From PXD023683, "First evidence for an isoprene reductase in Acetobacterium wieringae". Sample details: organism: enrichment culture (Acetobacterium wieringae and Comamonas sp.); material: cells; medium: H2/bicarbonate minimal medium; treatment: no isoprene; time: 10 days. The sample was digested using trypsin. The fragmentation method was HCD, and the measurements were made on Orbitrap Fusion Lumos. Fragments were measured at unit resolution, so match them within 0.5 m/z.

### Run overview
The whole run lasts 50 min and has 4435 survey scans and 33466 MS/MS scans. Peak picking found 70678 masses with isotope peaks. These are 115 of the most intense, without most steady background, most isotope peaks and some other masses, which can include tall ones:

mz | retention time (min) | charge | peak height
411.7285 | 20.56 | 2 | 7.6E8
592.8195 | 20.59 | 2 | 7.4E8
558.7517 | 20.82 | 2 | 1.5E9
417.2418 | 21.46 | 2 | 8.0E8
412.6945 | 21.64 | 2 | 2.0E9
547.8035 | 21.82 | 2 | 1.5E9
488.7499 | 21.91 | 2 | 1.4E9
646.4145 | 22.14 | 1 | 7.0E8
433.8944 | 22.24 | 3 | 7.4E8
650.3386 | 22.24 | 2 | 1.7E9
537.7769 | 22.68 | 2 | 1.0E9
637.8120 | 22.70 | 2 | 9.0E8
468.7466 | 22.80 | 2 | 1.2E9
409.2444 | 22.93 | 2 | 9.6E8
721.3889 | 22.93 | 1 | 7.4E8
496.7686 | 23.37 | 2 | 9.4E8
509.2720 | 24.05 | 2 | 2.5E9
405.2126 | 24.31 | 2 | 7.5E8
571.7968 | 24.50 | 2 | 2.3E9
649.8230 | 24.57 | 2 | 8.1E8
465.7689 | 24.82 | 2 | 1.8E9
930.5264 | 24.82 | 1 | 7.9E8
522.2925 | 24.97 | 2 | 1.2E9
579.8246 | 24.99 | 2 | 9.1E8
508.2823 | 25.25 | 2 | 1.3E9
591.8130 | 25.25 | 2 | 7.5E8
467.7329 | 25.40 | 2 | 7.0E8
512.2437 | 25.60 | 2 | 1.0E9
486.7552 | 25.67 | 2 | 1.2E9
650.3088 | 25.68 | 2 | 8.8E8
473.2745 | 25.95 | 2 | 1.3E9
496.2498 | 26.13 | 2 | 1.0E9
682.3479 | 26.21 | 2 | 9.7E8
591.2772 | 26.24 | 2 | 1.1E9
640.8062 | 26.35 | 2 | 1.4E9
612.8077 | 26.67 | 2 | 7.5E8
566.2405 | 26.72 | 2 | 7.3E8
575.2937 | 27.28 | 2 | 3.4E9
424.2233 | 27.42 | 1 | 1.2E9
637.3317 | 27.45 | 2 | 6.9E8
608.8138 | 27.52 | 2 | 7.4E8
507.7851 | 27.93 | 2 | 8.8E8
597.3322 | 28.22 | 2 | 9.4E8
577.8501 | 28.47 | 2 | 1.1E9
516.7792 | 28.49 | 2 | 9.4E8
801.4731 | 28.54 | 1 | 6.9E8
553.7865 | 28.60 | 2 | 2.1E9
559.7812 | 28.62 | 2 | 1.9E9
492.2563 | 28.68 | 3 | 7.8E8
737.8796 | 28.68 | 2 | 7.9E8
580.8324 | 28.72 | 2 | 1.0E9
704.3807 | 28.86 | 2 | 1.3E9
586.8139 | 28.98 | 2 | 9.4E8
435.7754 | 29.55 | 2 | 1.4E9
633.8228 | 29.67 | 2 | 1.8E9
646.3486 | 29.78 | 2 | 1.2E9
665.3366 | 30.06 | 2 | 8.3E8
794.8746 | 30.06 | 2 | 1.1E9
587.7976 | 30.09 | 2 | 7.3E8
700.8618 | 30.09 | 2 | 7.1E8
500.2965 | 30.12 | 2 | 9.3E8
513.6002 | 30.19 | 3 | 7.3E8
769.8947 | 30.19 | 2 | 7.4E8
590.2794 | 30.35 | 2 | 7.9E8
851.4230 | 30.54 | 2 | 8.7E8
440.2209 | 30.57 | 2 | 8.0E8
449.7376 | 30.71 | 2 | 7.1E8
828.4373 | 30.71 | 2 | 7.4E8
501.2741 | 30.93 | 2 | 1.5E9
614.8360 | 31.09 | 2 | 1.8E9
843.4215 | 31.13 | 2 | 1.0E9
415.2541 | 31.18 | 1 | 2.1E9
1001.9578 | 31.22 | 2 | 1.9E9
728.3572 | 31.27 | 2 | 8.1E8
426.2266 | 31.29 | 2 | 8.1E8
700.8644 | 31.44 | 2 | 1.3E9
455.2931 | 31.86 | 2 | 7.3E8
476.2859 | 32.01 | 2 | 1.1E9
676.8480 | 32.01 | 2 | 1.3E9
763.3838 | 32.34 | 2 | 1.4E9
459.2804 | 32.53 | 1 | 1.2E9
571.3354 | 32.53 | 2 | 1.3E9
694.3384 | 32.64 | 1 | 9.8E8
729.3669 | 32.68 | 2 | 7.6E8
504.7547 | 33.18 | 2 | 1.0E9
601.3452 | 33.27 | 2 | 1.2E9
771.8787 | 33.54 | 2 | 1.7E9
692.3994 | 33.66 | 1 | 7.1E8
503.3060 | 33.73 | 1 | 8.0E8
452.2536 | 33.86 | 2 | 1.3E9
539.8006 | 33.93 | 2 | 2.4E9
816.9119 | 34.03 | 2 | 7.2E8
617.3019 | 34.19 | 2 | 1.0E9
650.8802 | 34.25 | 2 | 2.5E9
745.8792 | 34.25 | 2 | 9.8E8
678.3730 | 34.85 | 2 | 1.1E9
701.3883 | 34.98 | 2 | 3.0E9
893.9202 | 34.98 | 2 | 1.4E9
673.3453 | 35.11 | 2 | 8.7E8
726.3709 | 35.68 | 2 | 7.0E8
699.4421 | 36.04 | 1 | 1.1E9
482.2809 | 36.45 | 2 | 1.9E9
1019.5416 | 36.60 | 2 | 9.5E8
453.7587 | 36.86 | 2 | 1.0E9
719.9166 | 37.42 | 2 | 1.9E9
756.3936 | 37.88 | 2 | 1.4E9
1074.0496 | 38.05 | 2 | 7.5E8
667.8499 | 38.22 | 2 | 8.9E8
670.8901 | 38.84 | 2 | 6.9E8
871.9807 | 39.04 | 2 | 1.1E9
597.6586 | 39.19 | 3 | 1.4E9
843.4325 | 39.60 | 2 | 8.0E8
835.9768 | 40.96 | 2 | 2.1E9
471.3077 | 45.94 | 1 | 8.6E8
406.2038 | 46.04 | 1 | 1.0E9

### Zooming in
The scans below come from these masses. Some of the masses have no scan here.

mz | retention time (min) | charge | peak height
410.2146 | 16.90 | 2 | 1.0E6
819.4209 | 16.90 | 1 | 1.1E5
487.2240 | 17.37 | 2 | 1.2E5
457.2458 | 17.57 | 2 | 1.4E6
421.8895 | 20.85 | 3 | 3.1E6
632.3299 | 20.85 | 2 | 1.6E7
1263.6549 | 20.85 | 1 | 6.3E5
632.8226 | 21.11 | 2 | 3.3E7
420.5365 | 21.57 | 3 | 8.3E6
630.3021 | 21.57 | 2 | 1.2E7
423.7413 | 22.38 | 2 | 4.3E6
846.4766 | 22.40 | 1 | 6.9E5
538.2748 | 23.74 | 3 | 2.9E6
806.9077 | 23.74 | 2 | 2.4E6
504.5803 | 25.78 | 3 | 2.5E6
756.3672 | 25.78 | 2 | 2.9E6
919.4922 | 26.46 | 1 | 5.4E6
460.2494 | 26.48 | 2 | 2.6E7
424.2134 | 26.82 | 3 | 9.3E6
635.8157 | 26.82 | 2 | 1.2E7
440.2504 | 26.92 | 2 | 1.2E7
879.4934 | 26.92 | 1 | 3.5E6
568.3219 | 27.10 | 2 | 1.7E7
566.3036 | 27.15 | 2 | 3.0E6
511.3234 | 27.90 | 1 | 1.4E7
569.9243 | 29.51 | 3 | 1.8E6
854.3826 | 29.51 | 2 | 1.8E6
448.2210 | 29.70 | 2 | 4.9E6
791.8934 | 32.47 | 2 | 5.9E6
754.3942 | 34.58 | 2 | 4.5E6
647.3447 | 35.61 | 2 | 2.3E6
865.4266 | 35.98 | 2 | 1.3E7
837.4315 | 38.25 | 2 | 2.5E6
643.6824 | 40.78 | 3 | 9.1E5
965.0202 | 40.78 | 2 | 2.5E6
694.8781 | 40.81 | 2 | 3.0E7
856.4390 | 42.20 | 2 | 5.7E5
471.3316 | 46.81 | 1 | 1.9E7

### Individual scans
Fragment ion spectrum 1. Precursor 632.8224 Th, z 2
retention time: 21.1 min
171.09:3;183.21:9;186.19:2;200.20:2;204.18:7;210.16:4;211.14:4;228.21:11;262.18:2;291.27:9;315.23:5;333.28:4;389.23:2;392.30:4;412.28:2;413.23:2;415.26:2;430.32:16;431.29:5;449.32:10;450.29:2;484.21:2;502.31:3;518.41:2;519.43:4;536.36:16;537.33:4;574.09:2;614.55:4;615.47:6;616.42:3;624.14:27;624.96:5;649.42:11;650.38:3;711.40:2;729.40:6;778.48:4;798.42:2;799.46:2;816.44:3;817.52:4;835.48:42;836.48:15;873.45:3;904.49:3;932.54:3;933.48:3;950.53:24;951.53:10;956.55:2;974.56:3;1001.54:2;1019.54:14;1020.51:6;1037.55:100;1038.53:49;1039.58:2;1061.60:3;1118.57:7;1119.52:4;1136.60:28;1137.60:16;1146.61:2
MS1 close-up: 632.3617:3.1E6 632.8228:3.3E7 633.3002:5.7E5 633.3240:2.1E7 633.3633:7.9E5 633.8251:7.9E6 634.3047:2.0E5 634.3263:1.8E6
Peak identities:
m/z 204.18: y2 +GK
m/z 291.27: y3 +S
m/z 392.30: y4 +T
m/z 449.32: y5 +G
m/z 536.36: y6 +S
m/z 649.42: y7 +L
m/z 778.48: y8 +E
m/z 835.48: y9 +G
m/z 950.53: y10 +N[+0.9840]
m/z 1037.55: y11 +S
m/z 1136.60: y12 +V
m/z 228.21: b2 +KV
m/z 315.23: b3 +S
m/z 430.32: b4 +N[+0.9840]
m/z 729.40: b7 +GEL
m/z 816.44: b8 +S
m/z 873.45: b9 +G
m/z 974.56: b10 +T
m/z 1061.60: b11 +S
m/z 186.19: y2-H2O
m/z 518.41: y6-H2O
m/z 817.52: y9-H2O
m/z 932.54: y10-H2O
m/z 1019.54: y11-H2O
m/z 210.16: b2-H2O
m/z 412.28: b4-H2O
m/z 413.23: b4-NH3
m/z 711.40: b7-H2O
m/z 798.42: b8-H2O
m/z 956.55: b10-H2O
m/z 200.20: a2
m/z 624.14: prec-H2O++
m/z 450.29: y5 iso1
m/z 537.33: y6 iso1
m/z 650.38: y7 iso1
m/z 836.48: y9 iso1
m/z 951.53: y10 iso1
m/z 1038.53: y11 iso1
m/z 1137.60: y12 iso1
Putative IDs: {"KVSN[+0.9840]GELSGTSGK": "high, 99%"}

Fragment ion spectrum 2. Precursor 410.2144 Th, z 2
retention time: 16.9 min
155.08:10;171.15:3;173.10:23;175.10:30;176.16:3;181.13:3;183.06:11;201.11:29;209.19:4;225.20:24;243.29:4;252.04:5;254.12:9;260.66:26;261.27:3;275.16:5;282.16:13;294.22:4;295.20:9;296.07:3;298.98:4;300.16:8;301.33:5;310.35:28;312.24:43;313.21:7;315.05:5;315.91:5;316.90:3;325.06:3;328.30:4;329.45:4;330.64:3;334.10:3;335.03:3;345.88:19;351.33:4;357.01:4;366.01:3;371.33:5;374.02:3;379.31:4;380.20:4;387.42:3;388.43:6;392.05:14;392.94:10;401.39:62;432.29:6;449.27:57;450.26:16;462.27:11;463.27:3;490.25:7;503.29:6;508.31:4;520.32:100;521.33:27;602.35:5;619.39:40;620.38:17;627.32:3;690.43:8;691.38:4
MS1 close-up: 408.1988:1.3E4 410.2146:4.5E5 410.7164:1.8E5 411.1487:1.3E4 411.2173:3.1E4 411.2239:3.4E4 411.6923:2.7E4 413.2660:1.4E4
Peak identities:
m/z 175.10: y1 +R
m/z 312.24: y2 +H
m/z 449.27: y3 +H
m/z 520.32: y4 +A
m/z 260.66: y4++
m/z 619.39: y5 +V
m/z 310.35: y5++
m/z 690.43: y6 +A
m/z 345.88: y6++
m/z 201.11: b2 +EA
m/z 300.16: b3 +V
m/z 371.33: b4 +A
m/z 508.31: b5 +H
m/z 294.22: y2-H2O
m/z 295.20: y2-NH3
m/z 432.29: y3-NH3
m/z 503.29: y4-NH3
m/z 602.35: y5-NH3
m/z 183.06: b2-H2O
m/z 282.16: b3-H2O
m/z 490.25: b5-H2O
m/z 627.32: b6-H2O
m/z 173.10: a2
m/z 401.39: prec-H2O++
m/z 450.26: y3 iso1
m/z 521.33: y4 iso1
m/z 620.38: y5 iso1
m/z 691.38: y6 iso1
Putative IDs: {"EAVAHHR": "high, 99%"}

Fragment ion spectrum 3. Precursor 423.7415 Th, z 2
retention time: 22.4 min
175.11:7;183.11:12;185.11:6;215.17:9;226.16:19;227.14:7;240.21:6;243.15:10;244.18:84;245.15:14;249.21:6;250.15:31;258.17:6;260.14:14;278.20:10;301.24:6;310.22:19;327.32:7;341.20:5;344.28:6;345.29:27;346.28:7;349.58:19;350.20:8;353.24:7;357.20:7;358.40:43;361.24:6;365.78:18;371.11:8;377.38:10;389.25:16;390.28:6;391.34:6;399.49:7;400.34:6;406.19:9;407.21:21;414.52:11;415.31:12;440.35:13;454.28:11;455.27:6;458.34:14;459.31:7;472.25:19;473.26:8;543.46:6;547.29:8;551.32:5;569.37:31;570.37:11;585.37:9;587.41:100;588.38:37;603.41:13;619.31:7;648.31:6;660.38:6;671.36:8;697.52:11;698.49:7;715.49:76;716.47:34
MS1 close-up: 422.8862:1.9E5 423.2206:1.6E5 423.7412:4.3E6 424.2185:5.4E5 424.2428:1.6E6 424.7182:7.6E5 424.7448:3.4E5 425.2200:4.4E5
Peak identities:
m/z 244.18: y2 +PK
m/z 345.29: y3 +T
m/z 458.34: y4 +L
m/z 587.41: y5 +E
m/z 715.49: y6 +K
m/z 358.40: y6++
m/z 260.14: b2 +MK
m/z 389.25: b3 +E
m/z 603.41: b5 +LT
m/z 226.16: y2-H2O
m/z 327.32: y3-H2O
m/z 440.35: y4-H2O
m/z 697.52: y6-H2O
m/z 243.15: b2-NH3
m/z 585.37: b5-H2O
m/z 361.24: a3
m/z 390.28: b3 iso1
m/z 588.38: y5 iso1
m/z 716.47: y6 iso1
Putative IDs: {"MKELTPK": "high, 99%"}

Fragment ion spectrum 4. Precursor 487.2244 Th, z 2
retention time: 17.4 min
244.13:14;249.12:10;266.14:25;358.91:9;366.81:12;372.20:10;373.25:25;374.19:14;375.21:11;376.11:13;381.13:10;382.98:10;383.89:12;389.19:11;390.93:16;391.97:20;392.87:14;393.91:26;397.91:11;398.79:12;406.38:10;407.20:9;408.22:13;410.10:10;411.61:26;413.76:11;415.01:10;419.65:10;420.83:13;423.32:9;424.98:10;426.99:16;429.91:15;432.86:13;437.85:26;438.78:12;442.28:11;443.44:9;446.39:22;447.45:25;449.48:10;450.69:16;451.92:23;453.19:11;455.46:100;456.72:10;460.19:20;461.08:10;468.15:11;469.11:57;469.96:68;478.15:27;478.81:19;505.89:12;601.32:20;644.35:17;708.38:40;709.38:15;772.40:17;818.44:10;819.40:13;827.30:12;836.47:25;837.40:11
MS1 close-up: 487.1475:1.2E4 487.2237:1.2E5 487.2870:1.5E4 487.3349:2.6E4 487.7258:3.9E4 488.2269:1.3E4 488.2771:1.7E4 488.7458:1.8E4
Peak identities:
m/z 373.25: y3 +PEK
m/z 460.19: y4 +S
m/z 708.38: y6 +TM[+15.9949]
m/z 836.47: y7 +Q
m/z 266.14: b2 +HQ
m/z 601.32: b5 +TM[+15.9949]S
m/z 827.30: b7 +PE
m/z 442.28: y4-H2O
m/z 818.44: y7-H2O
m/z 819.40: y7-NH3
m/z 249.12: b2-NH3
m/z 709.38: y6 iso1
m/z 837.40: y7 iso1
Putative IDs: {"HQTM[+15.9949]SPEK": "high, 99%"}

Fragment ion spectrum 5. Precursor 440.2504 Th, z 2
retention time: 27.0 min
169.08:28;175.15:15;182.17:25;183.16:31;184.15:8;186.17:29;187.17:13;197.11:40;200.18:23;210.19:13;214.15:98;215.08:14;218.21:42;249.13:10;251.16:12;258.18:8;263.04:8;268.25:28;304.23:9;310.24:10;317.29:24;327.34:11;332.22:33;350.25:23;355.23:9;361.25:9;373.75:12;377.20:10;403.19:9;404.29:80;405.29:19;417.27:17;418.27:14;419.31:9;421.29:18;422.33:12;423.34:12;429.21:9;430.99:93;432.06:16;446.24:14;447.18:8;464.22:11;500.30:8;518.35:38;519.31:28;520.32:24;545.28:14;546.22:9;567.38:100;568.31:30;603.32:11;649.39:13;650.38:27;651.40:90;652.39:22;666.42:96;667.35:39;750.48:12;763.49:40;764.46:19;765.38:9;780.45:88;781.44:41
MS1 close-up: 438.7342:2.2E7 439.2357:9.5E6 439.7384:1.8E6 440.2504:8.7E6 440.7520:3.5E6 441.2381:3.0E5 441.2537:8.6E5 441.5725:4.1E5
Peak identities:
m/z 218.21: y2 +AK
m/z 317.29: y3 +V
m/z 404.29: y4 +S
m/z 567.38: y5 +Y
m/z 666.42: y6 +V
m/z 780.45: y7 +N
m/z 214.15: b2 +VN
m/z 200.18: y2-H2O
m/z 649.39: y6-NH3
m/z 197.11: b2-NH3
m/z 545.28: b5-H2O
m/z 186.17: a2
m/z 430.99: prec-H2O++
m/z 405.29: y4 iso1
m/z 568.31: y5 iso1
m/z 667.35: y6 iso1
m/z 781.44: y7 iso1
Putative IDs: {"VNVYSVAK": "high, 99%"}

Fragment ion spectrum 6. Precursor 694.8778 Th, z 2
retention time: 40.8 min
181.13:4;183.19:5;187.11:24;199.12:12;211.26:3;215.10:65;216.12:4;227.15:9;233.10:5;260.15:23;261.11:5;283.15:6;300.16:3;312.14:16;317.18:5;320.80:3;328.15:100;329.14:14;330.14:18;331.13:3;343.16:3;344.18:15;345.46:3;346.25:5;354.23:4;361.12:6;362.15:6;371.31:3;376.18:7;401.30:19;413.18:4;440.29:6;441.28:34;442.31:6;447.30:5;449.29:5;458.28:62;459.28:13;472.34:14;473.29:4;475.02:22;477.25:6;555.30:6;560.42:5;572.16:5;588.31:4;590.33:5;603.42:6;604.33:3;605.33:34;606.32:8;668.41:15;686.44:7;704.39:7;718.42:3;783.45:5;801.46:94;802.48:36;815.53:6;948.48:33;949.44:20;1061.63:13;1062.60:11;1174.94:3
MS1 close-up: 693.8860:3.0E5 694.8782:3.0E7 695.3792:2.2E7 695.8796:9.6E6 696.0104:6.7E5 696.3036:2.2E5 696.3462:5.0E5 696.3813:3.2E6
Peak identities:
m/z 344.18: y3 +PID
m/z 472.34: y4 +K
m/z 603.42: y5 +M
m/z 704.39: y6 +T
m/z 801.46: y7 +P
m/z 401.30: y7++
m/z 948.48: y8 +F
m/z 475.02: y8++
m/z 1061.63: y9 +L
m/z 215.10: b2 +DV
m/z 328.15: b3 +I
m/z 441.28: b4 +L
m/z 588.31: b5 +F
m/z 783.45: y7-H2O
m/z 668.41: b6-NH3
m/z 187.11: a2
m/z 300.16: a3
m/z 413.18: a4
m/z 560.42: a5
m/z 442.31: b4 iso1
m/z 473.29: y4 iso1
m/z 604.33: y5 iso1
m/z 802.48: y7 iso1
m/z 949.44: y8 iso1
m/z 1062.60: y9 iso1
Putative IDs: {"DVILFPTMKPID": "high, 99%"}

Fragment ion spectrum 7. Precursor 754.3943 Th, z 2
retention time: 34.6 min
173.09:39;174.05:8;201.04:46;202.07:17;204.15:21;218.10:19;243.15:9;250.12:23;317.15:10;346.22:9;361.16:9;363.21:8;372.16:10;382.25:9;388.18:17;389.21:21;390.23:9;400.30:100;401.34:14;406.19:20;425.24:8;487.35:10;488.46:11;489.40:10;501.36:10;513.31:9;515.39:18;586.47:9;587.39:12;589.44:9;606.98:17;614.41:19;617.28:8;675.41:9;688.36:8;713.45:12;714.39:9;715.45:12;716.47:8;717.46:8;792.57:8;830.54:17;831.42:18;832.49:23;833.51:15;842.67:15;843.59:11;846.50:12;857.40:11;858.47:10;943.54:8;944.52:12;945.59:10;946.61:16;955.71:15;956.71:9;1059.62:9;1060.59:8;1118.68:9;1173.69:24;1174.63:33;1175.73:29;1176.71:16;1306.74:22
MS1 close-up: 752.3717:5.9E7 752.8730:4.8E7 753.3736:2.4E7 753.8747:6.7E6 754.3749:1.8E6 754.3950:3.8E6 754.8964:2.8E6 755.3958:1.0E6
Peak identities:
m/z 204.15: y2 +GK
m/z 400.30: y4 +PV
m/z 513.31: y5 +I
m/z 614.41: y6 +T
m/z 713.45: y7 +V
m/z 842.67: y8 +E
m/z 955.71: y9 +L
m/z 406.19: b3 +NYQ
m/z 382.25: y4-H2O
m/z 388.18: b3-H2O
m/z 389.21: b3-NH3
m/z 250.12: a2
m/z 401.34: y4 iso1
m/z 956.71: y9 iso1
Putative IDs: {"NYQM[+15.9949]LEVTIPVGK": "high, 99%"}

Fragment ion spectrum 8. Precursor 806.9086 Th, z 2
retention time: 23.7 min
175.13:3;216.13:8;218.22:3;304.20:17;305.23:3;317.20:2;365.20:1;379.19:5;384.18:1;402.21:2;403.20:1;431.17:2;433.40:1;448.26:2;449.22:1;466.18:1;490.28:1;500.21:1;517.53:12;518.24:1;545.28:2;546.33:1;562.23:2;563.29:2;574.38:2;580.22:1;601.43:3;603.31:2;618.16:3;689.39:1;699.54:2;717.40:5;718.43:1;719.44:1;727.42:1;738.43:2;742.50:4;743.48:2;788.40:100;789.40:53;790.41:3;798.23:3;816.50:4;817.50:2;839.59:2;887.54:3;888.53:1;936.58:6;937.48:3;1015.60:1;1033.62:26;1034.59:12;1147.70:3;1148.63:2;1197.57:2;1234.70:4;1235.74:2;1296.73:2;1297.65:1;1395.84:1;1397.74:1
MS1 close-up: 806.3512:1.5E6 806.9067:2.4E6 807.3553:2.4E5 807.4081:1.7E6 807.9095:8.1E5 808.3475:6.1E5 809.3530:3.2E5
Peak identities:
m/z 218.22: y2 +AK
m/z 317.20: y3 +V
m/z 601.43: y7
m/z 936.58: y10 +PTH
m/z 1033.62: y11 +P
m/z 517.53: y11++
m/z 1147.70: y12 +N
m/z 1234.70: y13 +S
m/z 618.16: y13++
m/z 216.13: b2 +TN
m/z 379.19: b3 +Y
m/z 1197.57: b12
m/z 562.23: b5-H2O
m/z 937.48: y10 iso1
m/z 1034.59: y11 iso1
m/z 1148.63: y12 iso1
m/z 1235.74: y13 iso1
Putative IDs: {"TNYSNPPTHGGAVVAK": "high, 99%"}

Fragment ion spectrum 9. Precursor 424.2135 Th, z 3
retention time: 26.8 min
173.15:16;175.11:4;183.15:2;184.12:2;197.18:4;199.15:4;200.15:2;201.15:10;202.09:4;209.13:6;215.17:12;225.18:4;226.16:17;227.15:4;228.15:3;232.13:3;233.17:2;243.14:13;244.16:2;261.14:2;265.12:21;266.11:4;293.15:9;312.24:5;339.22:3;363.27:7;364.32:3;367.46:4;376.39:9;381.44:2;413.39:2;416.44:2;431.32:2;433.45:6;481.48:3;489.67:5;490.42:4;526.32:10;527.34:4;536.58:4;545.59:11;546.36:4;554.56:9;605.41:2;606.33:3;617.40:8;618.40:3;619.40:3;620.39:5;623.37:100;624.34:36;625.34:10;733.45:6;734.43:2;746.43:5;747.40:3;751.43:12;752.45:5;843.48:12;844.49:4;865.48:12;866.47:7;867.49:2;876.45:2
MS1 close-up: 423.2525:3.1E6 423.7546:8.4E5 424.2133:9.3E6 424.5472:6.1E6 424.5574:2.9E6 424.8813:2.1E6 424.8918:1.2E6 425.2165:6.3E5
Peak identities:
m/z 175.11: y1 +R
m/z 232.13: y2 +G
m/z 363.27: y3 +M
m/z 526.32: y4 +Y
m/z 623.37: y5 +P
m/z 312.24: y5++
m/z 751.43: y6 +K
m/z 376.39: y6++
m/z 865.48: y7 +N
m/z 433.45: y7++
m/z 554.56: y9++ +EI
m/z 293.15: b2 +YE
m/z 215.17: y2-NH3
m/z 265.12: a2
m/z 527.34: y4 iso1
m/z 624.34: y5 iso1
m/z 752.45: y6 iso1
m/z 866.47: y7 iso1
Putative IDs: {"YEINKPYMGR": "high, 99%"}

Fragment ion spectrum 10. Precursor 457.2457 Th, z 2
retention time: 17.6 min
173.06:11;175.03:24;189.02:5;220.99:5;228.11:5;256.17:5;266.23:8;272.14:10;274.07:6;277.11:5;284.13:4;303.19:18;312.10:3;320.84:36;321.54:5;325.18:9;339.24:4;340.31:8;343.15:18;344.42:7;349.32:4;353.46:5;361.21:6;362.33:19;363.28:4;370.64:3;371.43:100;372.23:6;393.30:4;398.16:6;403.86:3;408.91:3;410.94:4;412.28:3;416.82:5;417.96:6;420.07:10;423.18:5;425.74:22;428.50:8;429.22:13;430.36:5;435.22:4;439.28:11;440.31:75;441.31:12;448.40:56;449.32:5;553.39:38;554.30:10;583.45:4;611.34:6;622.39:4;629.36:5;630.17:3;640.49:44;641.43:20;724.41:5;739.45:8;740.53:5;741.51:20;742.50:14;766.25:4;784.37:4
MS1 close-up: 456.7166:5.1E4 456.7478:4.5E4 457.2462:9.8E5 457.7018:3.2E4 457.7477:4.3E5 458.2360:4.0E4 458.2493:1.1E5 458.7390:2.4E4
Peak identities:
m/z 175.03: y1 +R
m/z 303.19: y2 +K
m/z 440.31: y3 +H
m/z 553.39: y4 +I
m/z 640.49: y5 +S
m/z 320.84: y5++
m/z 741.51: y6 +T
m/z 371.43: y6++
m/z 173.06: b2 +GD
m/z 274.07: b3 +T
m/z 361.21: b4 +S
m/z 611.34: b6 +IH
m/z 739.45: b7 +K
m/z 622.39: y5-H2O
m/z 724.41: y6-NH3
m/z 256.17: b3-H2O
m/z 343.15: b4-H2O
m/z 448.40: prec-H2O++
m/z 441.31: y3 iso1
m/z 554.30: y4 iso1
m/z 641.43: y5 iso1
m/z 740.53: b7 iso1
Putative IDs: {"GDTSIHKR": "high, 99%"}

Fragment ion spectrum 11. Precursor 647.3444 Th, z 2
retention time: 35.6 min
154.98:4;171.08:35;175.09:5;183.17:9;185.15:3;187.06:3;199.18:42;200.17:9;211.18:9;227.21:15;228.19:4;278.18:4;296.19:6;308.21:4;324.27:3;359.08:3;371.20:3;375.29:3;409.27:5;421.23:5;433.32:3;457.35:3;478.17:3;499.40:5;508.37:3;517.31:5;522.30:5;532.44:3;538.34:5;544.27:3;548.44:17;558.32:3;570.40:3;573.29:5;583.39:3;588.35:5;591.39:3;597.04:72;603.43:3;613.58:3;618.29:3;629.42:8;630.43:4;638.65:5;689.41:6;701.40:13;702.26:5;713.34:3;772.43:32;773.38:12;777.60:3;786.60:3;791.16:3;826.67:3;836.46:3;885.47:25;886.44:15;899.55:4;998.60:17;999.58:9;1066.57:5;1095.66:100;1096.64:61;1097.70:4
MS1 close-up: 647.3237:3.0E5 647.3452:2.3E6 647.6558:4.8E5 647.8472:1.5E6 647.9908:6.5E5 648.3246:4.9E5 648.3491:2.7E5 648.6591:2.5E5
Peak identities:
m/z 175.09: y1 +R
m/z 375.29: y3 +AE
m/z 538.34: y4 +Y
m/z 701.40: y5 +Y
m/z 772.43: y6 +A
m/z 885.47: y7 +I
m/z 998.60: y8 +L
m/z 1095.66: y9 +P
m/z 548.44: y9++
m/z 597.04: y10++ +P
m/z 199.18: b2 +TP
m/z 296.19: b3 +P
m/z 409.27: b4 +L
m/z 522.30: b5 +I
m/z 278.18: b3-H2O
m/z 171.08: a2
m/z 702.26: y5 iso1
m/z 773.38: y6 iso1
m/z 886.44: y7 iso1
m/z 999.58: y8 iso1
m/z 1096.64: y9 iso1
Putative IDs: {"TPPLIAYYAER": "high, 99%"}

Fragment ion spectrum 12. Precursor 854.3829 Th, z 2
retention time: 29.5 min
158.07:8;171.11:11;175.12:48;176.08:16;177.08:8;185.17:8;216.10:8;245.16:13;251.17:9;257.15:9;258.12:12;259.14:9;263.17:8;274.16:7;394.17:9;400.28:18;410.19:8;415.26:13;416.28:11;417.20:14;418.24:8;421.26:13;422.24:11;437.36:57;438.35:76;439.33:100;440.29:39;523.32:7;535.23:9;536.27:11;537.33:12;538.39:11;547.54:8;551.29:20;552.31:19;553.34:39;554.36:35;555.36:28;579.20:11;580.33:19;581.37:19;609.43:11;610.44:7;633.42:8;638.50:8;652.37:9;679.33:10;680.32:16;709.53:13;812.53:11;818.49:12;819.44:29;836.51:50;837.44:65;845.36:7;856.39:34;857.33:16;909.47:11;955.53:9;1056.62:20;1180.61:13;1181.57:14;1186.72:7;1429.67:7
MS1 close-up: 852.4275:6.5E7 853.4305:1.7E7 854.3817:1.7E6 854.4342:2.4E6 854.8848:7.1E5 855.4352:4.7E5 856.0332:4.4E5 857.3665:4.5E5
Peak identities:
m/z 175.12: y1 +R
m/z 400.28: y3 +PQ
m/z 537.33: y4 +H
m/z 638.50: y5 +T
m/z 709.53: y6 +A
m/z 856.39: y7 +F
m/z 955.53: y8 +V
m/z 1056.62: y9 +T
m/z 1429.67: y12 +DEE
m/z 394.17: b3 +DYD
m/z 523.32: b4 +E
m/z 652.37: b5 +E
m/z 158.07: y1-NH3
m/z 251.17: a2
m/z 845.36: prec-H2O++
m/z 857.33: y7 iso1
Putative IDs: {"DYDEETVFATHPQR": "fairly high, 90%"}

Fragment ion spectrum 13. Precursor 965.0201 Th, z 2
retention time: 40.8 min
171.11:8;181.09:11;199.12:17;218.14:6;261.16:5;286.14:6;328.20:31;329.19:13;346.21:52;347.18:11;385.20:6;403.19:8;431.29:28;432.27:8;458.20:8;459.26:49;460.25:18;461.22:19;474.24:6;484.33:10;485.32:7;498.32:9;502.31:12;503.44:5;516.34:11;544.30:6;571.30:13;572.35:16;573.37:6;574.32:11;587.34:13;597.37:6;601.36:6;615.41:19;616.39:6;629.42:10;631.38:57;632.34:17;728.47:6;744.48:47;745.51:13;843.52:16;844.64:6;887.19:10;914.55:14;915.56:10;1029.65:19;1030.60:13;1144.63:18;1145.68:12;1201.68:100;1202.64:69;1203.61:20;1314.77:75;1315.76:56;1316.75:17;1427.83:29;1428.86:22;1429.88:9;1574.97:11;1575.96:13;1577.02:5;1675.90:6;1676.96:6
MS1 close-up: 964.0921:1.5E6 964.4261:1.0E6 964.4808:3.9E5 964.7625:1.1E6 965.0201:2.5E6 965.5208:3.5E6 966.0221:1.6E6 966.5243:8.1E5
Peak identities:
m/z 218.14: y2 +AK
m/z 346.21: y3 +Q
m/z 461.22: y4 +D
m/z 574.32: y5 +L
m/z 631.38: y6 +G
m/z 744.48: y7 +I
m/z 843.52: y8 +V
m/z 914.55: y9 +A
m/z 1029.65: y10 +D
m/z 1144.63: y11 +D
m/z 1201.68: y12 +G
m/z 601.36: y12++
m/z 1314.77: y13 +I
m/z 1427.83: y14 +I
m/z 1574.97: y15 +F
m/z 1675.90: y16 +T
m/z 887.19: y17++ +P
m/z 502.31: b5
m/z 615.41: b6 +I
m/z 728.47: b7 +I
m/z 328.20: y3-H2O
m/z 484.33: b5-H2O
m/z 597.37: b6-H2O
m/z 474.24: a5
m/z 587.34: a6
m/z 503.44: b5 iso1
m/z 616.39: b6 iso1
m/z 632.34: y6 iso1
m/z 745.51: y7 iso1
m/z 844.64: y8 iso1
m/z 915.56: y9 iso1
m/z 1030.60: y10 iso1
m/z 1145.68: y11 iso1
m/z 1202.64: y12 iso1
m/z 1315.76: y13 iso1
m/z 1428.86: y14 iso1
m/z 1575.96: y15 iso1
m/z 1676.96: y16 iso1
Putative IDs: {"GVPTFIIGDDAVIGLDQAK": "high, 99%"}

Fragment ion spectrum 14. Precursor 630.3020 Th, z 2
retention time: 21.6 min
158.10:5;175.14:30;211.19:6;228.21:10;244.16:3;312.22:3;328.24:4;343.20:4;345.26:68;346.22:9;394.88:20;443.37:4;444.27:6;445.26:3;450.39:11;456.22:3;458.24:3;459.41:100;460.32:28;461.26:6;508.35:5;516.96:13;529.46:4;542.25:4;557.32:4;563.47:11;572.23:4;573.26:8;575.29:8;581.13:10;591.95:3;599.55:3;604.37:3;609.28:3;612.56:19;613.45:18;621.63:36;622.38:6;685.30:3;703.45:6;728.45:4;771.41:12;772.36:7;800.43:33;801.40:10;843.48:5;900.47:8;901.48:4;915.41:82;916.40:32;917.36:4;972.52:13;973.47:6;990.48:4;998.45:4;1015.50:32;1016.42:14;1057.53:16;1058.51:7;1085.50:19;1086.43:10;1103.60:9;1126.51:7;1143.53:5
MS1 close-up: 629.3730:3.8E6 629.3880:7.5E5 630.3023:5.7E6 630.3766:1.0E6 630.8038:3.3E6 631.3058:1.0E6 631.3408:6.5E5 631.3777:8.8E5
Peak identities:
m/z 175.14: y1 +R
m/z 345.26: y3 +GL
m/z 460.32: y4 +D
m/z 575.29: y5 +D
m/z 394.88: y7++ +GR
m/z 459.41: y8++ +E
m/z 516.96: y9++ +D
m/z 581.13: y10++ +Q
m/z 228.21: b2 +VQ
m/z 343.20: b3 +D
m/z 685.30: b6 +EGR
m/z 800.43: b7 +D
m/z 915.41: b8 +D
m/z 972.52: b9 +G
m/z 1085.50: b10 +L
m/z 158.10: y1-NH3
m/z 328.24: y3-NH3
m/z 443.37: y4-NH3
m/z 557.32: y5-H2O
m/z 771.41: y7-NH3
m/z 900.47: y8-NH3
m/z 450.39: y8-H2O++
m/z 1015.50: y9-NH3
m/z 1143.53: y10-NH3
m/z 211.19: b2-NH3
m/z 444.27: a4
m/z 1057.53: a10
m/z 621.63: prec-H2O++
m/z 461.26: y4 iso1
m/z 801.40: b7 iso1
m/z 901.48: y8-NH3 iso1
m/z 916.40: b8 iso1
m/z 973.47: b9 iso1
m/z 1016.42: y9-NH3 iso1
m/z 1086.43: b10 iso1
Putative IDs: {"VQDEGRDDGLR": "high, 99%"}

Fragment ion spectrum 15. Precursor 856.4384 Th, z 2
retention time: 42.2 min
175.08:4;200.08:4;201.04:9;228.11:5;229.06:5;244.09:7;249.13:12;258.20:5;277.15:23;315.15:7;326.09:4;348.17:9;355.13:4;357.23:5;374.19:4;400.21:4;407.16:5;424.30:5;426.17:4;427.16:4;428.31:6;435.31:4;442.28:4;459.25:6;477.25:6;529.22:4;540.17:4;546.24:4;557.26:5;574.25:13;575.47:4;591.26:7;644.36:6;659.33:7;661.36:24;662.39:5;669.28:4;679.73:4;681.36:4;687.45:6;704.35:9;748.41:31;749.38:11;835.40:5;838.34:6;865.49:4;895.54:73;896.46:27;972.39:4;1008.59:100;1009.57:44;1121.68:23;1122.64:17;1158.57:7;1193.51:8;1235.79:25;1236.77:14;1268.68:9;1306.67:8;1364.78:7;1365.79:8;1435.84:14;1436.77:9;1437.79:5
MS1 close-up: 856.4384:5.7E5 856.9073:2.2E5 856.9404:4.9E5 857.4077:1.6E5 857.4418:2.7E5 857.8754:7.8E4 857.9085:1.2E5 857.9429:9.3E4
Peak identities:
m/z 175.08: y1 +R
m/z 435.31: y3 +FL
m/z 661.36: y5 +PE
m/z 748.41: y6 +S
m/z 895.54: y7 +F
m/z 1008.59: y8 +I
m/z 1121.68: y9 +I
m/z 1235.79: y10 +N
m/z 1364.78: y11 +E
m/z 1435.84: y12 +A
m/z 277.15: b2 +FE
m/z 348.17: b3 +A
m/z 477.25: b4 +E
m/z 591.26: b5 +N
m/z 704.35: b6 +I
m/z 546.24: y4-H2O
m/z 644.36: y5-NH3
m/z 459.25: b4-H2O
m/z 574.25: b5-NH3
m/z 687.45: b6-NH3
m/z 249.13: a2
m/z 662.39: y5 iso1
m/z 749.38: y6 iso1
m/z 896.46: y7 iso1
m/z 1009.57: y8 iso1
m/z 1122.64: y9 iso1
m/z 1236.77: y10 iso1
m/z 1436.77: y12 iso1
Putative IDs: {"FEAENIIFSPEFLR": "high, 99%"}

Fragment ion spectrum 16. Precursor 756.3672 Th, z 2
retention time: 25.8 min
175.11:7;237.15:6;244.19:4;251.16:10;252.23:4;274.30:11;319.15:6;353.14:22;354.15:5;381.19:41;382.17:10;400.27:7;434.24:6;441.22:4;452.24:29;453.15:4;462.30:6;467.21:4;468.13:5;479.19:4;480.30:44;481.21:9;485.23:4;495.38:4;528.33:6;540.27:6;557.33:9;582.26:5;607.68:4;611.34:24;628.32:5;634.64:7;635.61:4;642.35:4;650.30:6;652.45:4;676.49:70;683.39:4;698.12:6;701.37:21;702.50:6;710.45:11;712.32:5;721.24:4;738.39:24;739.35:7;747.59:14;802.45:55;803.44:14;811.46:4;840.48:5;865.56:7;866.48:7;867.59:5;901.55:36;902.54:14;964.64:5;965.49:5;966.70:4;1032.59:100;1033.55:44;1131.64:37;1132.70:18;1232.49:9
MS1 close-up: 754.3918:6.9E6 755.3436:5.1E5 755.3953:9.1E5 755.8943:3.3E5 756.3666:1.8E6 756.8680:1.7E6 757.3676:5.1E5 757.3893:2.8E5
Peak identities:
m/z 175.11: y1 +R
m/z 274.30: y2 +V
m/z 557.33: y5 +PGE
m/z 701.37: y7 +GS
m/z 802.45: y8 +T
m/z 901.55: y9 +V
m/z 1032.59: y10 +M
m/z 1131.64: y11 +V
m/z 244.19: b3 +AGD
m/z 381.19: b4 +H
m/z 480.30: b5 +V
m/z 611.34: b6 +M
m/z 710.45: b7 +V
m/z 811.46: b8 +T
m/z 540.27: y5-NH3
m/z 462.30: b5-H2O
m/z 353.14: a4
m/z 452.24: a5
m/z 840.48: a9
m/z 747.59: prec-H2O++
m/z 382.17: b4 iso1
m/z 481.21: b5 iso1
m/z 702.50: y7 iso1
m/z 803.44: y8 iso1
m/z 902.54: y9 iso1
m/z 1033.55: y10 iso1
m/z 1132.70: y11 iso1
Putative IDs: {"AGDHVMVTGSPGEVR": "high, 99%"}

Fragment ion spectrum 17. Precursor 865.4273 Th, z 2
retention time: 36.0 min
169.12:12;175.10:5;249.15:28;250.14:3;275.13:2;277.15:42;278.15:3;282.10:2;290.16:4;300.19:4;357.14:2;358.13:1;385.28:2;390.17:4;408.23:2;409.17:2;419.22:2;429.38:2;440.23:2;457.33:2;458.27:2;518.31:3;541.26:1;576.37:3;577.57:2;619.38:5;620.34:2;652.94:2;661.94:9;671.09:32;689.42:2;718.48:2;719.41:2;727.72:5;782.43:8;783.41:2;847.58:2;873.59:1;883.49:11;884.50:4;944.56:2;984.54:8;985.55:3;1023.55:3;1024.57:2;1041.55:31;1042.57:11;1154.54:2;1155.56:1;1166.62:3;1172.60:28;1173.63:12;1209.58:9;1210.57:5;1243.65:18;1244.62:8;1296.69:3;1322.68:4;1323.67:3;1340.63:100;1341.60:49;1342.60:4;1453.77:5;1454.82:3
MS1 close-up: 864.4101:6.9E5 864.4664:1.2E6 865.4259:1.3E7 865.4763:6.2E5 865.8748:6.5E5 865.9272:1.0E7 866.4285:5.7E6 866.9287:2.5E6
Peak identities:
m/z 175.10: y1 +R
m/z 290.16: y2 +D
m/z 419.22: y3 +E
m/z 518.31: y4 +V
m/z 619.38: y5 +T
m/z 782.43: y6 +Y
m/z 883.49: y7 +T
m/z 984.54: y8 +T
m/z 1041.55: y9 +G
m/z 1172.60: y10 +M
m/z 1243.65: y11 +A
m/z 1340.63: y12 +P
m/z 671.09: y12++
m/z 1453.77: y13 +I
m/z 277.15: b2 +IY
m/z 390.17: b3 +I
m/z 689.42: b6 +PAM
m/z 847.58: b8 +GT
m/z 1023.55: y9-H2O
m/z 1154.54: y10-H2O
m/z 1322.68: y12-H2O
m/z 661.94: y12-H2O++
m/z 249.15: a2
m/z 620.34: y5 iso1
m/z 783.41: y6 iso1
m/z 884.50: y7 iso1
m/z 985.55: y8 iso1
m/z 1042.57: y9 iso1
m/z 1173.63: y10 iso1
m/z 1244.62: y11 iso1
m/z 1341.60: y12 iso1
m/z 1454.82: y13 iso1
Putative IDs: {"IYIPAMGTTYTVEDR": "high, 99%"}

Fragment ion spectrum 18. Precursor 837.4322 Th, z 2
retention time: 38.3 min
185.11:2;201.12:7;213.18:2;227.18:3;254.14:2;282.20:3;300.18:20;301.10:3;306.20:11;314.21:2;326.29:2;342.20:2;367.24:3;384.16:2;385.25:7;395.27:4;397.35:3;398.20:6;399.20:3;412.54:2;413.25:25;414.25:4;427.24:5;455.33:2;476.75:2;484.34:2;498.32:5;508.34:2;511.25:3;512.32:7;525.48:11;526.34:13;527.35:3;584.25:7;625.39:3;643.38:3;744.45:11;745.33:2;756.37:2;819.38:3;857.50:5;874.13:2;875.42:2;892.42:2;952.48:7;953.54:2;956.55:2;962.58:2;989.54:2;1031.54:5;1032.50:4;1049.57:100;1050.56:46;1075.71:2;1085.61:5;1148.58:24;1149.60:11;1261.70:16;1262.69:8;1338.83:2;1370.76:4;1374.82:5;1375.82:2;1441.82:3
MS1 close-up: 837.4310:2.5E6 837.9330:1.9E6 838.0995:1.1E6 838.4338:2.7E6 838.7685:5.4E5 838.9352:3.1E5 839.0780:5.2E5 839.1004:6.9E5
Peak identities:
m/z 306.20: y2 +MR
m/z 584.25: y4 +YD
m/z 756.37: y6 +GD
m/z 952.48: y8 +PV
m/z 476.75: y8++
m/z 1049.57: y9 +P
m/z 525.48: y9++
m/z 1148.58: y10 +V
m/z 1261.70: y11 +I
m/z 1374.82: y12 +I
m/z 201.12: b2 +EA
m/z 300.18: b3 +V
m/z 413.25: b4 +I
m/z 526.34: b5 +I
m/z 625.39: b6 +V
m/z 1031.54: y9-H2O
m/z 282.20: b3-H2O
m/z 395.27: b4-H2O
m/z 508.34: b5-H2O
m/z 385.25: a4
m/z 498.32: a5
m/z 414.25: b4 iso1
m/z 527.35: b5 iso1
m/z 953.54: y8 iso1
m/z 1050.56: y9 iso1
m/z 1149.60: y10 iso1
m/z 1262.69: y11 iso1
m/z 1375.82: y12 iso1
Putative IDs: {"EAVIIVPPVGDYDMR": "high, 99%"}

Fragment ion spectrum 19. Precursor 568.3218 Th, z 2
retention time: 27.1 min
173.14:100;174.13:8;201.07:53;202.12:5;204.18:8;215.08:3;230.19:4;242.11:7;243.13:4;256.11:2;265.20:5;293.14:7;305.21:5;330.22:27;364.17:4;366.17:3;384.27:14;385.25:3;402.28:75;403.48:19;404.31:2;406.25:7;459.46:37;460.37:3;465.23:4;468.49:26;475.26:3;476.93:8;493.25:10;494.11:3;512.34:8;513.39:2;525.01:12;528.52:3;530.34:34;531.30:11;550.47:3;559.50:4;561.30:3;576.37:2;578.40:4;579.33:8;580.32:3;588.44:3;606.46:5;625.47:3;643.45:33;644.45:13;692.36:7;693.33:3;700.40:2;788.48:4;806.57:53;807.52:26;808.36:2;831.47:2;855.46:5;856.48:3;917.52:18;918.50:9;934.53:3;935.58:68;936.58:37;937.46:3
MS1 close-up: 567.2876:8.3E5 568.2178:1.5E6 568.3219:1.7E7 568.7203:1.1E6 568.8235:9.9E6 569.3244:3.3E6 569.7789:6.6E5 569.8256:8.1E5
Peak identities:
m/z 204.18: y2 +GK
m/z 305.21: y3 +T
m/z 402.28: y4 +P
m/z 530.34: y5 +K
m/z 643.45: y6 +L
m/z 806.57: y7 +Y
m/z 935.58: y8 +E
m/z 468.49: y8++
m/z 525.01: y9++ +L
m/z 201.07: b2 +SL
m/z 330.22: b3 +E
m/z 493.25: b4 +Y
m/z 606.46: b5 +L
m/z 831.47: b7 +KP
m/z 384.27: y4-H2O
m/z 512.34: y5-H2O
m/z 625.47: y6-H2O
m/z 788.48: y7-H2O
m/z 917.52: y8-H2O
m/z 459.46: y8-H2O++
m/z 475.26: b4-H2O
m/z 173.14: a2
m/z 465.23: a4
m/z 578.40: a5
m/z 494.11: b4 iso1
m/z 531.30: y5 iso1
m/z 644.45: y6 iso1
m/z 807.52: y7 iso1
m/z 936.58: y8 iso1
Putative IDs: {"SLEYLKPTGK": "high, 99%"}

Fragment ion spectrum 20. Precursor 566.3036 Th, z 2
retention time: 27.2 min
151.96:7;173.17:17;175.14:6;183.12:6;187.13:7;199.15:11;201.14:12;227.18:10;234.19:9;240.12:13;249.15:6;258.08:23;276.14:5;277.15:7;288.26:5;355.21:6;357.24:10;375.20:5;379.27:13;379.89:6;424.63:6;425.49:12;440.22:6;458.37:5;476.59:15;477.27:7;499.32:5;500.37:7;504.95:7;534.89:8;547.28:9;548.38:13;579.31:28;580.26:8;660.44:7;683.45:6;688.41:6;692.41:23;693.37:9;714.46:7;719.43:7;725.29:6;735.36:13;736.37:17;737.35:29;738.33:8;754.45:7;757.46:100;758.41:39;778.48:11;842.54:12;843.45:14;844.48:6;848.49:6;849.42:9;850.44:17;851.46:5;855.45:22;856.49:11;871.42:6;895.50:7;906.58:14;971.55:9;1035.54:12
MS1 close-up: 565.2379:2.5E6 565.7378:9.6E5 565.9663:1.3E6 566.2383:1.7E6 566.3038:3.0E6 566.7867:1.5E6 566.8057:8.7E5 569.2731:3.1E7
Peak identities:
m/z 547.28: y5
m/z 660.44: y6 +L
m/z 757.46: y7 +P
m/z 379.27: y7++
m/z 276.14: b3 +SST
m/z 458.37: y4-H2O
m/z 258.08: b3-H2O
m/z 357.24: b4-H2O or y3-H2O
m/z 758.41: y7 iso1
Putative IDs: {"SSTVPLATEAR": "high, 99%"}

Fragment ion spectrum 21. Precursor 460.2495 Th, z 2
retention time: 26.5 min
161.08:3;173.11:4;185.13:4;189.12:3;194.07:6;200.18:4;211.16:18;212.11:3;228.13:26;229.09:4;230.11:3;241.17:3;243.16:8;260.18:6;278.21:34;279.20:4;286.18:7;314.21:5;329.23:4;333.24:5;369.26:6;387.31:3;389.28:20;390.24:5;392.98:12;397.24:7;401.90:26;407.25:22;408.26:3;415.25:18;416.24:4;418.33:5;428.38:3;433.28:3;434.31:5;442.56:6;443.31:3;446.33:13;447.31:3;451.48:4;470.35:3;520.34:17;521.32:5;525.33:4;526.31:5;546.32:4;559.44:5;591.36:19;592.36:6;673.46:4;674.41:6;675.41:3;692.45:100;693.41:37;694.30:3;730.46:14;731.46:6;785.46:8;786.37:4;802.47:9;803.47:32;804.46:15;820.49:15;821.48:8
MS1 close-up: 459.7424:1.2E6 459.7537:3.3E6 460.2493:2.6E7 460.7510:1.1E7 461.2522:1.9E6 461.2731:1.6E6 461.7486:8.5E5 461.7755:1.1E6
Peak identities:
m/z 278.21: y2 +MK
m/z 407.25: y3 +E
m/z 520.34: y4 +I
m/z 591.36: y5 +A
m/z 692.45: y6 +T
m/z 820.49: y7 +Q
m/z 228.13: b2 +VQ
m/z 329.23: b3 +T
m/z 260.18: y2-H2O
m/z 389.28: y3-H2O
m/z 674.41: y6-H2O
m/z 802.47: y7-H2O
m/z 803.47: y7-NH3
m/z 401.90: y7-H2O++
m/z 211.16: b2-NH3
m/z 200.18: a2
m/z 408.26: y3 iso1
m/z 521.32: y4 iso1
m/z 592.36: y5 iso1
m/z 693.41: y6 iso1
m/z 804.46: y7-NH3 iso1
m/z 821.48: y7 iso1
Putative IDs: {"VQTAIEMK": "high, 99%"}

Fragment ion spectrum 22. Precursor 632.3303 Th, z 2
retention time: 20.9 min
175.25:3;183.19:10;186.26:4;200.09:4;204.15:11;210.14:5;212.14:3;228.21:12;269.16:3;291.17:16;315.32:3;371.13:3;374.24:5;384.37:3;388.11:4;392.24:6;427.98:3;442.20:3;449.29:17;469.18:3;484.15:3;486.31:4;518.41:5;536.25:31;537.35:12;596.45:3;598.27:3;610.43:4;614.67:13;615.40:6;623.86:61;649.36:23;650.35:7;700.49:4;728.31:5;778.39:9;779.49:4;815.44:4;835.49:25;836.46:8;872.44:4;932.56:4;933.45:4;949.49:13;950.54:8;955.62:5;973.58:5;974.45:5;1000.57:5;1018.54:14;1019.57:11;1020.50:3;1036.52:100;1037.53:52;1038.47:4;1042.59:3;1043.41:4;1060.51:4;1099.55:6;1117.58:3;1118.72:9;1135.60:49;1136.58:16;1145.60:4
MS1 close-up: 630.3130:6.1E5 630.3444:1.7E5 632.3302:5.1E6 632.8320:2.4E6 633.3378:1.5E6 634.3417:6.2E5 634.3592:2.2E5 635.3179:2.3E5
Against scan 1, this peptide measures about 0.98 Da lighter. Shared peaks include that scan's y2, y3, y4, y5, y6, y7, y8 and y9.
Peak identities:
m/z 204.15: y2 +GK
m/z 291.17: y3 +S
m/z 392.24: y4 +T
m/z 449.29: y5 +G
m/z 536.25: y6 +S
m/z 649.36: y7 +L
m/z 778.39: y8 +E
m/z 835.49: y9 +G
m/z 949.49: y10 +N
m/z 1036.52: y11 +S
m/z 1135.60: y12 +V
m/z 228.21: b2 +KV
m/z 315.32: b3 +S
m/z 486.31: b5 +NG
m/z 615.40: b6 +E
m/z 728.31: b7 +L
m/z 815.44: b8 +S
m/z 872.44: b9 +G
m/z 973.58: b10 +T
m/z 1060.51: b11 +S
m/z 374.24: y4-H2O
m/z 1018.54: y11-H2O
m/z 210.14: b2-H2O
m/z 469.18: b5-NH3
m/z 598.27: b6-NH3
m/z 955.62: b10-H2O
m/z 1042.59: b11-H2O
m/z 1099.55: b12-H2O
m/z 537.35: y6 iso1
m/z 650.35: y7 iso1
m/z 779.49: y8 iso1
m/z 836.46: y9 iso1
m/z 950.54: y10 iso1
m/z 1019.57: y11-H2O iso1
m/z 1037.53: y11 iso1
m/z 1136.58: y12 iso1
Putative IDs: {"KVSNGELSGTSGK": "high, 99%"}

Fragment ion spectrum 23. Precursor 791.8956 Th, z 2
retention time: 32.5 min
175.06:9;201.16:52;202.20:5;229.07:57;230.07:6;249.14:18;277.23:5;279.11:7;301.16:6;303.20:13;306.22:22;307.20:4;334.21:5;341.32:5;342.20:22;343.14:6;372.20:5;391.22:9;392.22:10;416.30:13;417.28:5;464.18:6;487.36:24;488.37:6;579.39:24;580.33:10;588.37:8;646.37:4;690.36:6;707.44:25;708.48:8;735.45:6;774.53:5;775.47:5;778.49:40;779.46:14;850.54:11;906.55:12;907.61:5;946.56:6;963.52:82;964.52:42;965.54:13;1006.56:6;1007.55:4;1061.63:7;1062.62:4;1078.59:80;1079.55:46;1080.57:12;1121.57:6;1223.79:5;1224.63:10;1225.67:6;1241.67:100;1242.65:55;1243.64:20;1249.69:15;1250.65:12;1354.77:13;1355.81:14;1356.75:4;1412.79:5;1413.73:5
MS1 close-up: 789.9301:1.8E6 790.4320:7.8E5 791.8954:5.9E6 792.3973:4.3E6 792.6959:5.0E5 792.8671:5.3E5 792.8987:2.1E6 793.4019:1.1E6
Peak identities:
m/z 175.06: y1 +R
m/z 303.20: y2 +Q
m/z 416.30: y3 +L
m/z 579.39: y4 +Y
m/z 707.44: y5 +Q
m/z 778.49: y6 +A
m/z 906.55: y7 +Q
m/z 963.52: y8 +G
m/z 1078.59: y9 +D
m/z 1241.67: y10 +Y
m/z 1354.77: y11 +I
m/z 229.07: b2 +DI
m/z 342.20: b3 +I
m/z 690.36: y5-NH3
m/z 946.56: y8-NH3
m/z 1061.63: y9-NH3
m/z 1224.63: y10-NH3
m/z 487.36: b4-H2O
m/z 201.16: a2
m/z 417.28: y3 iso1
m/z 488.37: b4-H2O iso1
m/z 580.33: y4 iso1
m/z 708.48: y5 iso1
m/z 779.46: y6 iso1
m/z 907.61: y7 iso1
m/z 964.52: y8 iso1
m/z 1062.62: y9-NH3 iso1
m/z 1079.55: y9 iso1
m/z 1225.67: y10-NH3 iso1
m/z 1242.65: y10 iso1
m/z 1355.81: y11 iso1
Putative IDs: {"DIIYDGQAQYLQR": "high, 99%"}

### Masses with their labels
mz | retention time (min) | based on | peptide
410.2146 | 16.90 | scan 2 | EAVAHHR
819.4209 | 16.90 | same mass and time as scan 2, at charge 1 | EAVAHHR
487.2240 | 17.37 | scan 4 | HQTM[+15.9949]SPEK
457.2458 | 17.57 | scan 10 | GDTSIHKR
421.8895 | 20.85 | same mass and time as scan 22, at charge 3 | KVSNGELSGTSGK
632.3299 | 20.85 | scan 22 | KVSNGELSGTSGK
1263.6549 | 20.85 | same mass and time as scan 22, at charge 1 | KVSNGELSGTSGK
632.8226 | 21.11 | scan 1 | KVSN[+0.9840]GELSGTSGK
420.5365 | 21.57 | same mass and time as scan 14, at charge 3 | VQDEGRDDGLR
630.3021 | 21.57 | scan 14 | VQDEGRDDGLR
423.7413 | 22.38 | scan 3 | MKELTPK
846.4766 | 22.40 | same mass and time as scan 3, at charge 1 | MKELTPK
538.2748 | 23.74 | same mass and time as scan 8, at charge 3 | TNYSNPPTHGGAVVAK
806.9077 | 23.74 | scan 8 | TNYSNPPTHGGAVVAK
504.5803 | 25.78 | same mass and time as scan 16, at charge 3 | AGDHVMVTGSPGEVR
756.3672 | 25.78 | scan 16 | AGDHVMVTGSPGEVR
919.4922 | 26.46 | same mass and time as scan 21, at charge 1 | VQTAIEMK
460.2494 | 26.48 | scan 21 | VQTAIEMK
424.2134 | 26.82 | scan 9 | YEINKPYMGR
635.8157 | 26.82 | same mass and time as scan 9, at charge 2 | YEINKPYMGR
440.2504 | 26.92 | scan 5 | VNVYSVAK
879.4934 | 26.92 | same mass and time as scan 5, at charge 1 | VNVYSVAK
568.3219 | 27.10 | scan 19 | SLEYLKPTGK
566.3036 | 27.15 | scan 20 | SSTVPLATEAR
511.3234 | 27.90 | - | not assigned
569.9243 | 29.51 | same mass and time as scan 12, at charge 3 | DYDEETVFATHPQR
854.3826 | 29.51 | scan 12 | DYDEETVFATHPQR
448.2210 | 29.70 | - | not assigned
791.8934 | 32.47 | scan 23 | DIIYDGQAQYLQR
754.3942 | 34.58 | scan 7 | NYQM[+15.9949]LEVTIPVGK
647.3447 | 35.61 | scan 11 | TPPLIAYYAER
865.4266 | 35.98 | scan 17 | IYIPAMGTTYTVEDR
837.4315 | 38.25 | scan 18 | EAVIIVPPVGDYDMR
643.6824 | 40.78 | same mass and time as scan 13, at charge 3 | GVPTFIIGDDAVIGLDQAK
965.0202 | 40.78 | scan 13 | GVPTFIIGDDAVIGLDQAK
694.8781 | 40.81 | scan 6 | DVILFPTMKPID
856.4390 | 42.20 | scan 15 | FEAENIIFSPEFLR
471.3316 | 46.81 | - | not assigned